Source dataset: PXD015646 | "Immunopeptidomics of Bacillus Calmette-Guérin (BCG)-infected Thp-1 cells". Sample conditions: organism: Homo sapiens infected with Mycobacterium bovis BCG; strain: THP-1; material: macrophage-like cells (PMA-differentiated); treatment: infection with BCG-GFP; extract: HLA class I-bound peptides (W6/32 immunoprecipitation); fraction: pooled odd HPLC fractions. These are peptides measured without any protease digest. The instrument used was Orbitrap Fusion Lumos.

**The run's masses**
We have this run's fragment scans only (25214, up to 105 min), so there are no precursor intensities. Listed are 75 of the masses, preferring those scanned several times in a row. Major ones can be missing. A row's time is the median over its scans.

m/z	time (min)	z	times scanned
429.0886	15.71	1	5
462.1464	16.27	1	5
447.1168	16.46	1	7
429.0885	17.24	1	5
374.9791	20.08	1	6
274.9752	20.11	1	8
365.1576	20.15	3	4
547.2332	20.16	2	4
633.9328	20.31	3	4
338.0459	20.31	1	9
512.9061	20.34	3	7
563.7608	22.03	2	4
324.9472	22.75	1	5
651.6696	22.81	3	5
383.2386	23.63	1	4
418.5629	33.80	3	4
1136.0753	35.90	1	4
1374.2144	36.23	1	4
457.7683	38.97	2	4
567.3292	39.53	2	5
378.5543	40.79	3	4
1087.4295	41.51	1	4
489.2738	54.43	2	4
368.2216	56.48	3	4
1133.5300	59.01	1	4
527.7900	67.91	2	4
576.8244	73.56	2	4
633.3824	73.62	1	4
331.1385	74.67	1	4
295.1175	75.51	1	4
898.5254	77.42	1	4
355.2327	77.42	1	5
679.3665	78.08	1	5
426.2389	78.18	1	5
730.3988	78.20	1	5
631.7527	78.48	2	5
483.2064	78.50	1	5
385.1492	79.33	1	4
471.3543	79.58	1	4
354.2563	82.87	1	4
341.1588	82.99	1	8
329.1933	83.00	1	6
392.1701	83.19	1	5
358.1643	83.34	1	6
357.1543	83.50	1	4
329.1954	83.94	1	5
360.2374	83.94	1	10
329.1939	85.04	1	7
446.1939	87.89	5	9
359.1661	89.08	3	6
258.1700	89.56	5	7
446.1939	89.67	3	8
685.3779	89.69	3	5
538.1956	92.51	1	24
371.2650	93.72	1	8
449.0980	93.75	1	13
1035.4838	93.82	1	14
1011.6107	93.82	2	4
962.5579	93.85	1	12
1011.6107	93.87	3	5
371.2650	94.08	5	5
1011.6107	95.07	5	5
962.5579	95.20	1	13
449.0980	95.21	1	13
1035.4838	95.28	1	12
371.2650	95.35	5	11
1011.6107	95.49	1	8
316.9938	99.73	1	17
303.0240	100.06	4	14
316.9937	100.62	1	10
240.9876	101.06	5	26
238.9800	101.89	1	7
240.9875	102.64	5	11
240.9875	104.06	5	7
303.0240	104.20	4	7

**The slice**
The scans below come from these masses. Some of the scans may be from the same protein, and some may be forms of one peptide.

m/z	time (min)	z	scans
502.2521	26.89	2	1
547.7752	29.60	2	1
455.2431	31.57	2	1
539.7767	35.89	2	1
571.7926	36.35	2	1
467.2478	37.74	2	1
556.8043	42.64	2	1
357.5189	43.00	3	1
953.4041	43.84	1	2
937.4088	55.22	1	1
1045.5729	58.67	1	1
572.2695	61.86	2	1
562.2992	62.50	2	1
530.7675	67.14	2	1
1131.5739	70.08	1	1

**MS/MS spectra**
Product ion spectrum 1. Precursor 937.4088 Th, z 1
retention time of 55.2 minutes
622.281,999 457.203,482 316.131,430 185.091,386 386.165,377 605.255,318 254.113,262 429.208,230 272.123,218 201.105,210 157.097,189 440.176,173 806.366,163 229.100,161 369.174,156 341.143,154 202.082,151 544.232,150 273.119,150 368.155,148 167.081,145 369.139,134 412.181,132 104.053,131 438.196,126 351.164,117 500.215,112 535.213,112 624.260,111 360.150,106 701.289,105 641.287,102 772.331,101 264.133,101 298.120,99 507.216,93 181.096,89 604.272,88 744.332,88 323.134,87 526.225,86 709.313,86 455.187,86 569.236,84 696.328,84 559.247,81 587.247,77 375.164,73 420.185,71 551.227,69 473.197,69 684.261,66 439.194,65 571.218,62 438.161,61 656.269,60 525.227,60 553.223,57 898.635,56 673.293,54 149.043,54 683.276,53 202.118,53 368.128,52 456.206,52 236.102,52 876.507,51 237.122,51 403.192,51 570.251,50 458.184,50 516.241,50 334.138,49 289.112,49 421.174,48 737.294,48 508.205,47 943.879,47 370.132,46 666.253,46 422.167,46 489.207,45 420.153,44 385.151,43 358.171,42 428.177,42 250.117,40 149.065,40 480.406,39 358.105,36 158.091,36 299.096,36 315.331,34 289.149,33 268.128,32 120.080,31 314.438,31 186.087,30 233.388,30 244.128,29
Suggested sequence: MPSPSSNAF (0.99)
Source protein: T-box transcription factor TBX18 (TBX18, O95935, Homo sapiens)
Matched peaks: y6 (622.28) | int. PSSNA (457.20) | b3 (316.13) | int. PSSN (386.17) | y6-NH3 (605.26) | int. SPS-H2O (254.11) | int. SPS (272.12) | a2 (201.11) | y8 (806.37) | b2 (229.10) | int. PSPS (369.17) | int. SNA (273.12) | immonium M (104.05) | y4 (438.20) | y3 (351.16) | b5 (500.22) | int. SSNA (360.15) | b7 (701.29) | b8 (772.33) | y5-H2O (507.22) | y6-H2O (604.27) | a8 (744.33) | y7 (709.31) | b6-H2O (569.24) | b6 (587.25) | y4-H2O (420.19) | b7-NH3 (684.26) | y5 (525.23) | a7 (673.29) | b7-H2O (683.28) | int. PSPSS (456.21) | y2 (237.12) | int. PSPSSN (570.25) | int. SSN (289.11) | y4-NH3 (421.17) | y5-NH3 (508.21) | immonium F (120.08)

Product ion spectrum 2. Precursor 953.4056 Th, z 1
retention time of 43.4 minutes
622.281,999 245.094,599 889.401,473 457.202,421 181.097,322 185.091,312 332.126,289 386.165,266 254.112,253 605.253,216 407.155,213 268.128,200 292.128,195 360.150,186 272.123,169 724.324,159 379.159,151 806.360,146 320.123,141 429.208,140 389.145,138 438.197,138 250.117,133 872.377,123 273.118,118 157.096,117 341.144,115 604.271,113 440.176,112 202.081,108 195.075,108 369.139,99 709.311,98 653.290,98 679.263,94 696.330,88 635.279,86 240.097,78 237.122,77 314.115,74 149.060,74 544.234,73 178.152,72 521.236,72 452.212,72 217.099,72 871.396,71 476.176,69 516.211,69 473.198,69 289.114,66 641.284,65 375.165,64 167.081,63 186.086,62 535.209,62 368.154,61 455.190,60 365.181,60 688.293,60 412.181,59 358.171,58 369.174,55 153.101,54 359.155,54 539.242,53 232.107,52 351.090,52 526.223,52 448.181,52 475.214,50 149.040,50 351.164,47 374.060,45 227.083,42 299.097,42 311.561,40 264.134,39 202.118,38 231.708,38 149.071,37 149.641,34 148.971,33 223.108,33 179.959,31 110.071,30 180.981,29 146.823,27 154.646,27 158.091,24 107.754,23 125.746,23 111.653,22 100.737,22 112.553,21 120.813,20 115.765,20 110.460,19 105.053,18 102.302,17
Relative to scan 1, the neutral mass is about 16.00 Da heavier. Recurring here: scan 1's y2, y3, y4, y6, y7 and y8. Moved by the same mass: that scan's b2 to 245.09, b3 to 332.13, b5 to 516.21.
Suggested sequence: M[Oxidation]PSPSSNAF (0.99)
Source protein: T-box transcription factor TBX18 (TBX18, O95935, Homo sapiens)
Matched peaks: y6 (622.28) | b2 (245.09) | prec-CH4SO (889.40) | int. PSSNA (457.20) | b2-CH4SO (181.10) | b3 (332.13) | int. PSSN (386.17) | int. SPS-H2O (254.11) | y6-NH3 (605.25) | b3-CH4SO (268.13) | int. SSNA (360.15) | int. SPS (272.12) | b8-CH4SO (724.32) | y8 (806.36) | y4 (438.20) | int. SNA (273.12) | y6-H2O (604.27) | y7 (709.31) | b7-CH4SO (653.29) | y2 (237.12) | b5-CH4SO (452.21) | a2 (217.10) | b5 (516.21) | int. SSN (289.11) | b4-CH4SO (365.18) | int. PSPS (369.17) | int. SPSS (359.16) | b6-CH4SO (539.24) | y3 (351.16)

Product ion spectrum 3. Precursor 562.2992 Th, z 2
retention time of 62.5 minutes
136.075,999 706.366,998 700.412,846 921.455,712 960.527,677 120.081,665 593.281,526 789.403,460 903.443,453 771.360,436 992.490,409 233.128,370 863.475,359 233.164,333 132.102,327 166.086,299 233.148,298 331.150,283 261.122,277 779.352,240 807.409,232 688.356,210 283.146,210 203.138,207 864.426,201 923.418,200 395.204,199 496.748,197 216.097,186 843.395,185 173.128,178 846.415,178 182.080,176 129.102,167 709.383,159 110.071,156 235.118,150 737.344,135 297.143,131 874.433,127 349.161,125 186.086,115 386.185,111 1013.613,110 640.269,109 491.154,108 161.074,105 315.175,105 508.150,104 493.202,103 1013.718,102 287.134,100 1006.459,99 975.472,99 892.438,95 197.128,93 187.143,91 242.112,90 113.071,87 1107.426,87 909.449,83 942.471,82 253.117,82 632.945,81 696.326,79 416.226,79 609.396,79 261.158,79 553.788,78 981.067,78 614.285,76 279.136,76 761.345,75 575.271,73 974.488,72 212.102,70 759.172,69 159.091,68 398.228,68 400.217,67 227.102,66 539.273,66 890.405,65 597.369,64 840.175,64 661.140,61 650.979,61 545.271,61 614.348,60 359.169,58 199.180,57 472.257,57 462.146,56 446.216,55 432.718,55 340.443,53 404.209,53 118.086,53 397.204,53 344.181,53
Suggested sequence: HPNPFLTNAL (0.99)
Source protein: Bromodomain adjacent to zinc finger domain protein 2B (BAZ2B, Q9UIF8, Homo sapiens)
Matched peaks: b6 (706.37) | b8 (921.46) | immonium F (120.08) | b5 (593.28) | b7-H2O (789.40) | b8-H2O (903.44) | b9 (992.49) | y1 (132.10) | b3-H2O (331.15) | b7 (807.41) | b6-H2O (688.36) | y2 (203.14) | b7-H2O^2 (395.20) | b9^2 (496.75) | immonium H (110.07) | b2 (235.12) | b5^2 (297.14) | b3 (349.16) | int. TNA (287.13) | b9-NH3 (975.47) | prec-NH3^2 (553.79) | b5-H2O (575.27) | b9-H2O (974.49) | y4-H2O (400.22) | int. NPF (359.17) | int. NPFL (472.26) | b4 (446.22) | b7^2 (404.21)

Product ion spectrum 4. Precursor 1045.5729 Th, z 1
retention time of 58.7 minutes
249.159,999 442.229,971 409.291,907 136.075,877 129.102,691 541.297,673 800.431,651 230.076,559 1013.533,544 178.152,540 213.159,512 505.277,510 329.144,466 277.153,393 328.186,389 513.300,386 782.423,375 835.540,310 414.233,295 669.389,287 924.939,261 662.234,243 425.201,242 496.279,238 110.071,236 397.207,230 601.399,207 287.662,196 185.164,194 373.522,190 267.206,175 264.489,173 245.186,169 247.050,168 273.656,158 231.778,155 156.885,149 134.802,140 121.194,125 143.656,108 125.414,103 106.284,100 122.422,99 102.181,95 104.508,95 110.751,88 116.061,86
Suggested sequence: VLDNVKMNL (0.99)
Source protein: HEAT repeat-containing protein 3 (HEATR3, Q7Z4Q2, Homo sapiens)
Matched peaks: b4 (442.23) | b5 (541.30) | b7 (800.43) | b2 (213.16) | y4 (505.28) | int. DNV (329.14) | b3 (328.19) | a5 (513.30) | b7-H2O (782.42) | a4 (414.23) | b6 (669.39) | b4-NH3 (425.20) | a2 (185.16)

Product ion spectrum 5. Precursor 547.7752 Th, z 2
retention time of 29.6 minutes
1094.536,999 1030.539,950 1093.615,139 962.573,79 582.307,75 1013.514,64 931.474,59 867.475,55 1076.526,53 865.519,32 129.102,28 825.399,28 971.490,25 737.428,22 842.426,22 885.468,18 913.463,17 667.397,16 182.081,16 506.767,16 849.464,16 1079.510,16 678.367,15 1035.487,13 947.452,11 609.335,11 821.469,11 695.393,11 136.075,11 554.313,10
Suggested sequence: RPRGDLM[Oxidation]AY (0.90)
Source protein: Multiple epidermal growth factor-like domains protein 8 (MEGF8, Q7Z7M0, Homo sapiens)
Matched peaks: prec (1094.54) | b5 (582.31) | b7-NH3 (825.40) | b7 (842.43) | a8 (885.47) | b8 (913.46) | a6 (667.40) | y1 (182.08) | b8-CH4SO (849.46) | b6-NH3 (678.37) | b6 (695.39) | immonium Y (136.08) | a5 (554.31)

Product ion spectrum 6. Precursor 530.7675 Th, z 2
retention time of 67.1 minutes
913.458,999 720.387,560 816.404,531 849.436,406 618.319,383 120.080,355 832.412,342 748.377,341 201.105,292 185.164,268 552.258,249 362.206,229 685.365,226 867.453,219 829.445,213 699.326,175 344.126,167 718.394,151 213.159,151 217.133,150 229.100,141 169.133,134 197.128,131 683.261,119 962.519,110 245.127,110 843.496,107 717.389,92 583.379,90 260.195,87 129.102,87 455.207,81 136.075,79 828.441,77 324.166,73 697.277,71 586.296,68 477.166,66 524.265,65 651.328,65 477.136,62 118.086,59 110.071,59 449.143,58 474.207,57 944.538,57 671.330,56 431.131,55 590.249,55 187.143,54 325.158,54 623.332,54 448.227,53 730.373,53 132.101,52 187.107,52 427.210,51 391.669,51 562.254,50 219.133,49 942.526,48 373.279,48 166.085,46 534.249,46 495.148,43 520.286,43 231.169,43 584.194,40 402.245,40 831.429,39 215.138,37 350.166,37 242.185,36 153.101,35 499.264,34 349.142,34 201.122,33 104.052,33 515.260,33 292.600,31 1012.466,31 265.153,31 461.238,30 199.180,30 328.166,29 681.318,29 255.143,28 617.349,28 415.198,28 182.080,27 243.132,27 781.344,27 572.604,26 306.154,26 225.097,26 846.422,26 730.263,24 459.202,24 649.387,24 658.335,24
Suggested sequence: FPMVSHPVF (0.99)
Source protein: Bromodomain adjacent to zinc finger domain protein 2B (BAZ2B, Q9UIF8, Homo sapiens)
Matched peaks: y8 (913.46) | y7 (816.40) | immonium F (120.08) | int. PMVSH (552.26) | y3 (362.21) | y6 (685.37) | b6 (699.33) | a2 (217.13) | b2 (245.13) | int. MVSH (455.21) | int. VSH (324.17) | y5 (586.30) | immonium H (110.07) | a6 (671.33) | b8^2 (448.23) | y1 (166.09) | b6^2 (350.17) | y4 (499.26) | immonium M (104.05) | y2 (265.15) | int. PMV (328.17) | b6-H2O (681.32) | int. PMVS (415.20) | int. VSH-H2O (306.15)
Looks chimeric with: VLMTEDIKL (2+), giving y1 (132.10) | b2 (213.16) | y2 (260.20) | y3 (373.28) | y5 (617.35) | y6 (718.39) | y7 (849.44) | y8 (962.52)

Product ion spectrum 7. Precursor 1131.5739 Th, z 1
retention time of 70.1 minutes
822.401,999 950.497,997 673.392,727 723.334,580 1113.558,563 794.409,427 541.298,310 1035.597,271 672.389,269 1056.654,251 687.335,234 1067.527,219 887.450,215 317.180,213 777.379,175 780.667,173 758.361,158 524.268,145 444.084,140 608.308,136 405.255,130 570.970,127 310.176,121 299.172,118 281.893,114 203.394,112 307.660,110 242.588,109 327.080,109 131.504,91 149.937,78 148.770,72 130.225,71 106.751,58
Suggested sequence: FPSIYDVKY (0.99)
Source protein: CCR4-NOT transcription complex subunit 8 (CNOT8, Q9UFF9, Homo sapiens)
Matched peaks: b7 (822.40) | b8 (950.50) | b6 (723.33) | prec-H2O (1113.56) | a7 (794.41) | y5 (687.34) | y7 (887.45) | y4 (524.27) | b5 (608.31) | y2 (310.18)

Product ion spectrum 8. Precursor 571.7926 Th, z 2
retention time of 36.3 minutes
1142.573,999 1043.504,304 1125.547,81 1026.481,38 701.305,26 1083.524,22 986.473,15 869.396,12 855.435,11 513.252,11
Suggested sequence: RMYSYPARV (0.90)
Source protein: Heterogeneous nuclear ribonucleoproteins C1/C2 (HNRNPC, P07910, Homo sapiens)
Matched peaks: prec (1142.57) | b5 (701.31) | y8 (986.47) | b7 (869.40) | y7 (855.44) | b8^2 (513.25)

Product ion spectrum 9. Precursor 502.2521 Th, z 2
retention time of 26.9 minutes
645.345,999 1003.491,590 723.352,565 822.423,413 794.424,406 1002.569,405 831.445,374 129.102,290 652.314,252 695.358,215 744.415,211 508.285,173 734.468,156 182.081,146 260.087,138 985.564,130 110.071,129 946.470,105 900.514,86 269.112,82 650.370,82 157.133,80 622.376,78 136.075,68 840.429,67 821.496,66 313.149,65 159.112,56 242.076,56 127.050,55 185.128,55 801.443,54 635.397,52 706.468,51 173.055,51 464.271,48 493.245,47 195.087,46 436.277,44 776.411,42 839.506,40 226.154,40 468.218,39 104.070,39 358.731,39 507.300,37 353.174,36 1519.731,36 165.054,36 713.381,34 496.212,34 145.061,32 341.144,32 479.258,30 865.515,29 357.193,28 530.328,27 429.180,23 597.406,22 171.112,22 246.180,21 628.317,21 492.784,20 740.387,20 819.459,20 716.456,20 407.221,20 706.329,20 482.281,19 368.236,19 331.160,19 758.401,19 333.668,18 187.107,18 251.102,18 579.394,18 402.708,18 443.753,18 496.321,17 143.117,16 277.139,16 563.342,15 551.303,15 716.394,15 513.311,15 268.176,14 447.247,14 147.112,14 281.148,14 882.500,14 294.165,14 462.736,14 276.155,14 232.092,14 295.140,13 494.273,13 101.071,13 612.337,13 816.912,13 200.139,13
Suggested sequence: GDSVHRAVY (0.99)
Source protein: PC-esterase domain-containing protein 1B (PCED1B, Q96HM7, Homo sapiens)
Matched peaks: y5 (645.35) | prec (1003.49) | b7 (723.35) | b8 (822.42) | a8 (794.42) | y7 (831.45) | b6 (652.31) | a7 (695.36) | y6 (744.42) | y4 (508.29) | y1 (182.08) | b3 (260.09) | immonium H (110.07) | y8 (946.47) | immonium Y (136.08) | int. SV-CO (159.11) | b3-H2O (242.08) | b2 (173.06) | int. VHRA (464.27) | prec-H2O^2 (493.25) | a5 (468.22) | b7-H2O^2 (353.17) | b5 (496.21) | a2 (145.06) | b4-H2O (341.14) | int. AV (171.11) | y5-NH3 (628.32) | y7-H2O^2 (407.22) | b7-NH3 (706.33) | int. SV (187.11) | b8-H2O^2 (402.71) | int. AV-CO (143.12) | y2 (281.15) | int. HR (294.17) | a3 (232.09)
Looks chimeric with: HGKAIKVSY (2+), giving b2 (195.09) | y2 (269.11) | b5 (507.30) | b6 (635.40) | b7 (734.47) | b8 (821.50) | y8 (865.52)

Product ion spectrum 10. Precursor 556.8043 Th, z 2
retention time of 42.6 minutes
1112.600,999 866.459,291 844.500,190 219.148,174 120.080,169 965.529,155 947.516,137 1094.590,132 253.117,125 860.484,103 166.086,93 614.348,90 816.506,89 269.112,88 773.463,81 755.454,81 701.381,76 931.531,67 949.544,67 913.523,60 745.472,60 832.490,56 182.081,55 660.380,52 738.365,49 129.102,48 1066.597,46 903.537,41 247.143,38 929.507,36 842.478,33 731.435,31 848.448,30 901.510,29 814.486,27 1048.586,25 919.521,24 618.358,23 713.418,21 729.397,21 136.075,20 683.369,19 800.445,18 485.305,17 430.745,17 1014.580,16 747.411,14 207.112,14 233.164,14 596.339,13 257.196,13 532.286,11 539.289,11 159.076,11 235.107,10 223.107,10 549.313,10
Suggested sequence: FVKKDLESF (0.99)
Source protein: N-alpha-acetyltransferase 16, NatA auxiliary subunit (NAA16, Q6N069, Homo sapiens)
Matched peaks: prec (1112.60) | y7 (866.46) | a2 (219.15) | immonium F (120.08) | y8 (965.53) | b8 (947.52) | y2 (253.12) | b7 (860.48) | y1 (166.09) | a7 (832.49) | y6 (738.37) | b2 (247.14) | b8-H2O (929.51) | b7-H2O (842.48) | b6 (731.44) | y7-H2O (848.45) | a8 (919.52) | b5 (618.36) | int. KKDL (485.31) | b7^2 (430.75) | y2-H2O (235.11)
Looks chimeric with: FLRDKIASY (2+), giving y1 (182.08) | y2 (269.11) | b4 (532.29) | b5 (660.38) | b6 (773.46) | b7 (844.50) | b8 (931.53)

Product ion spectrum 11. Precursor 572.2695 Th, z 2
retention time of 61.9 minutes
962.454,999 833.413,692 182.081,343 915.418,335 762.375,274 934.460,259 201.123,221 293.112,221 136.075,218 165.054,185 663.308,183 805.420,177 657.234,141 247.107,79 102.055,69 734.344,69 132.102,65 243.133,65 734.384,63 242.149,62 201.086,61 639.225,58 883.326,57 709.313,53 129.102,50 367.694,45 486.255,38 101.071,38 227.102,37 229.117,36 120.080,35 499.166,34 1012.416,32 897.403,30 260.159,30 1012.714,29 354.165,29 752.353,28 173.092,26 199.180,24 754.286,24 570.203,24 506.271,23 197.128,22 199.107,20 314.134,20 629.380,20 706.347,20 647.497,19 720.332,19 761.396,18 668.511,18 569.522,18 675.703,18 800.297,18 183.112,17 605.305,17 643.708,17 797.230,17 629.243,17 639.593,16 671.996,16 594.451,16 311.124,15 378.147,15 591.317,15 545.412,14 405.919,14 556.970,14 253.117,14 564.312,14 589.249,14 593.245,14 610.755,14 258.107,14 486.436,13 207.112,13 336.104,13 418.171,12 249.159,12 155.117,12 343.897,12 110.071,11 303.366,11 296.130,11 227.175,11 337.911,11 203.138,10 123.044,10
Suggested sequence: DIYRDVAEY (0.99)
Source protein: Solute carrier family 26 member 6 (SLC26A6, Q9BXS9, Homo sapiens)
Matched peaks: b8 (962.45) | b7 (833.41) | y1 (182.08) | y7 (915.42) | b6 (762.38) | a8 (934.46) | a2 (201.12) | y2-H2O (293.11) | immonium Y (136.08) | b5 (663.31) | a7 (805.42) | immonium E (102.06) | y6-H2O (734.34) | a6 (734.38) | int. AE (201.09) | b2 (229.12) | y7-H2O (897.40) | y6 (752.35) | int. AE-CO (173.09) | y2 (311.12)

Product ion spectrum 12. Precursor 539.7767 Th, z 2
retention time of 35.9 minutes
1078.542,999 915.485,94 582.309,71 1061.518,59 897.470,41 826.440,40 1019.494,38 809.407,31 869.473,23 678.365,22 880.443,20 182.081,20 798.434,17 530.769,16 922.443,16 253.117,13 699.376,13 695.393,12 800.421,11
Relative to scan 5, the neutral mass is about 16.00 Da lighter. The peaks in common include scan 5's b5, b6 and y1. Shifted by that mass: that scan's b7 to 826.44, b8 to 897.47.
Suggested sequence: RPRGDLMAY (0.99)
Source protein: Multiple epidermal growth factor-like domains protein 8 (MEGF8, Q7Z7M0, Homo sapiens)
Matched peaks: prec (1078.54) | b5 (582.31) | b8 (897.47) | b7 (826.44) | b7-NH3 (809.41) | a8 (869.47) | b6-NH3 (678.37) | b8-NH3 (880.44) | y1 (182.08) | a7 (798.43) | prec-H2O^2 (530.77) | y8 (922.44) | y2 (253.12) | b6 (695.39)

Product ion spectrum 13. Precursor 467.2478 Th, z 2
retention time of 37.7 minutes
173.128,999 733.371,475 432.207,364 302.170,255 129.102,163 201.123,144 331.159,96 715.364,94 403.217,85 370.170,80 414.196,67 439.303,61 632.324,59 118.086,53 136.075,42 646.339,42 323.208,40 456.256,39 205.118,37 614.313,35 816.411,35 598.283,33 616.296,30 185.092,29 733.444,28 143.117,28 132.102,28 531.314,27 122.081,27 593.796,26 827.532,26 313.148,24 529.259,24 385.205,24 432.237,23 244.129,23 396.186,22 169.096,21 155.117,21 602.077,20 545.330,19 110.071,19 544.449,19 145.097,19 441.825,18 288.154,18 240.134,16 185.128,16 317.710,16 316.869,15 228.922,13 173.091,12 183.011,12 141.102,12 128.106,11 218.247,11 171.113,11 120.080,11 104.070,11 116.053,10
Suggested sequence: SLSDKTPSV (0.99)
Source protein: HMG domain-containing protein 3 (HMGXB3, Q12766, Homo sapiens)
Matched peaks: a2 (173.13) | y7 (733.37) | int. SDKT (432.21) | y3 (302.17) | b2 (201.12) | int. SDK (331.16) | y7-H2O (715.36) | y4 (403.22) | b6 (632.32) | y1 (118.09) | y6 (646.34) | y2 (205.12) | b6-H2O (614.31) | b8 (816.41) | int. PS (185.09) | y5 (531.31) | int. SDK-H2O (313.15) | y4-H2O (385.21) | int. DK (244.13) | b3 (288.15)

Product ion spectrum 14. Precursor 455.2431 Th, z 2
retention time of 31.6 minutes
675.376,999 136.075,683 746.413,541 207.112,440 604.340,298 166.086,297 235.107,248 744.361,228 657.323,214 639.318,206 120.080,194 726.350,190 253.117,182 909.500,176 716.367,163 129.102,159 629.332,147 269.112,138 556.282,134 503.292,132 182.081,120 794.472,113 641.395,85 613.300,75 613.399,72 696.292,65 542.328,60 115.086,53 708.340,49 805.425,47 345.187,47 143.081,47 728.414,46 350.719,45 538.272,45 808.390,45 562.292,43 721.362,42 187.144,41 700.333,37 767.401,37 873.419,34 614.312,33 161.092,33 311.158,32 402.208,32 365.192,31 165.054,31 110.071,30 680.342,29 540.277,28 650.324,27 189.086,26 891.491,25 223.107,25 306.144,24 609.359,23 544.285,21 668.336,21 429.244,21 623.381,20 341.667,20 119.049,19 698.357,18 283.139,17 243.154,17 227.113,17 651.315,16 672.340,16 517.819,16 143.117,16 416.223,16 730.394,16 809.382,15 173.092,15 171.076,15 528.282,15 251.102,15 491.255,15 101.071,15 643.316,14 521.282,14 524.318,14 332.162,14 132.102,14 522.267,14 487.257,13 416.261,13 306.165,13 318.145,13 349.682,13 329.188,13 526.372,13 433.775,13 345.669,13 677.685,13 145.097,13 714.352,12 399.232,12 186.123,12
Suggested sequence: YAATSRQL (0.99)
Source protein: ATP-binding cassette sub-family C member 3 (ABCC3, O15438, Homo sapiens)
Matched peaks: y6 (675.38) | immonium Y (136.08) | y7 (746.41) | a2 (207.11) | y5 (604.34) | b2 (235.11) | y4 (503.29) | int. AA-CO (115.09) | int. TSR (345.19) | int. AA (143.08) | int. TS-CO (161.09) | b6 (650.32) | int. TS (189.09) | b3 (306.14) | int. ATSR (416.22) | int. AT (173.09) | int. TS-H2O (171.08) | immonium Q (101.07) | y1 (132.10) | y3 (416.26) | y6-H2O^2 (329.19) | int. AT-CO (145.10) | y3-NH3 (399.23)

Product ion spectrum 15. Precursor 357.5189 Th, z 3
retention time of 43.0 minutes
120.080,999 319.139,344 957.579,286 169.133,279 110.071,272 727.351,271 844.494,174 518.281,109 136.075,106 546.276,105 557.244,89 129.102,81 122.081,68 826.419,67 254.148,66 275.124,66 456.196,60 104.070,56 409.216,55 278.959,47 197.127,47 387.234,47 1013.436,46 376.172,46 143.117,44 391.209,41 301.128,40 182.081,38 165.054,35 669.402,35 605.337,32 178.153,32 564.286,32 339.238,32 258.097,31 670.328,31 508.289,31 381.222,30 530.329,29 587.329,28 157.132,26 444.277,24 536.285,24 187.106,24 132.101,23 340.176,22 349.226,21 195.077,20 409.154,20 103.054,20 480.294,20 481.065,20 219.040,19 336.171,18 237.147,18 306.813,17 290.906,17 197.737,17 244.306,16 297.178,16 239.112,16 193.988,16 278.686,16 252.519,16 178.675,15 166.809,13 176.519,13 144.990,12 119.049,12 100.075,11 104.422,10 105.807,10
Suggested sequence: FPVGLTHHY (0.99)
Source protein: ATP-dependent RNA helicase DDX51 (DDX51, Q8N8A6, Homo sapiens)
Matched peaks: immonium F (120.08) | y2 (319.14) | int. PV-CO (169.13) | immonium H (110.07) | y6 (727.35) | immonium Y (136.08) | y4 (557.24) | y7 (826.42) | int. PVG (254.15) | int. HH (275.12) | y3 (456.20) | int. GLTH (409.22) | int. PV (197.13) | int. THH (376.17) | y2-H2O (301.13) | y1 (182.08) | int. PVGLTH (605.34) | y5 (670.33) | int. TH (239.11)

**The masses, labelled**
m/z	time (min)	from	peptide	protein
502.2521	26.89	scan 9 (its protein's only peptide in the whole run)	GDSVHRAVY	PCED1B (rests on one peptide)
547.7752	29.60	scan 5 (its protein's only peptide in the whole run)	RPRGDLM[Oxidation]AY	MEGF8 (rests on one peptide)
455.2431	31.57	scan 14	YAATSRQL	ABCC3
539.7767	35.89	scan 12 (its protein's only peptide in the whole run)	RPRGDLMAY	MEGF8 (rests on one peptide)
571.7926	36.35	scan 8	RMYSYPARV	HNRNPC
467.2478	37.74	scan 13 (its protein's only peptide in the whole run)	SLSDKTPSV	HMGXB3 (rests on one peptide)
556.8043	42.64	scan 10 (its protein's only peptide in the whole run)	FVKKDLESF	NAA16 (rests on one peptide)
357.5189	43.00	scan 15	FPVGLTHHY	DDX51
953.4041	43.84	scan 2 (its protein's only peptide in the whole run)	M[Oxidation]PSPSSNAF	TBX18 (rests on one peptide)
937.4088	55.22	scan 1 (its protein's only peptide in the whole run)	MPSPSSNAF	TBX18 (rests on one peptide)
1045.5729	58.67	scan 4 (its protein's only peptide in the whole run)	VLDNVKMNL	HEATR3 (rests on one peptide)
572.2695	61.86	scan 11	DIYRDVAEY	SLC26A6
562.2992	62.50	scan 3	HPNPFLTNAL	BAZ2B
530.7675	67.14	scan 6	FPMVSHPVF	BAZ2B
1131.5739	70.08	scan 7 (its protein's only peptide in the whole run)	FPSIYDVKY	CNOT8 (rests on one peptide)

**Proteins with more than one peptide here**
- Scans 3 and 6: 2 peptides of Bromodomain adjacent to zinc finger domain protein 2B (BAZ2B, Q9UIF8, Homo sapiens). These scans cover residues 69-77 and 479-488 of its 2168 residues.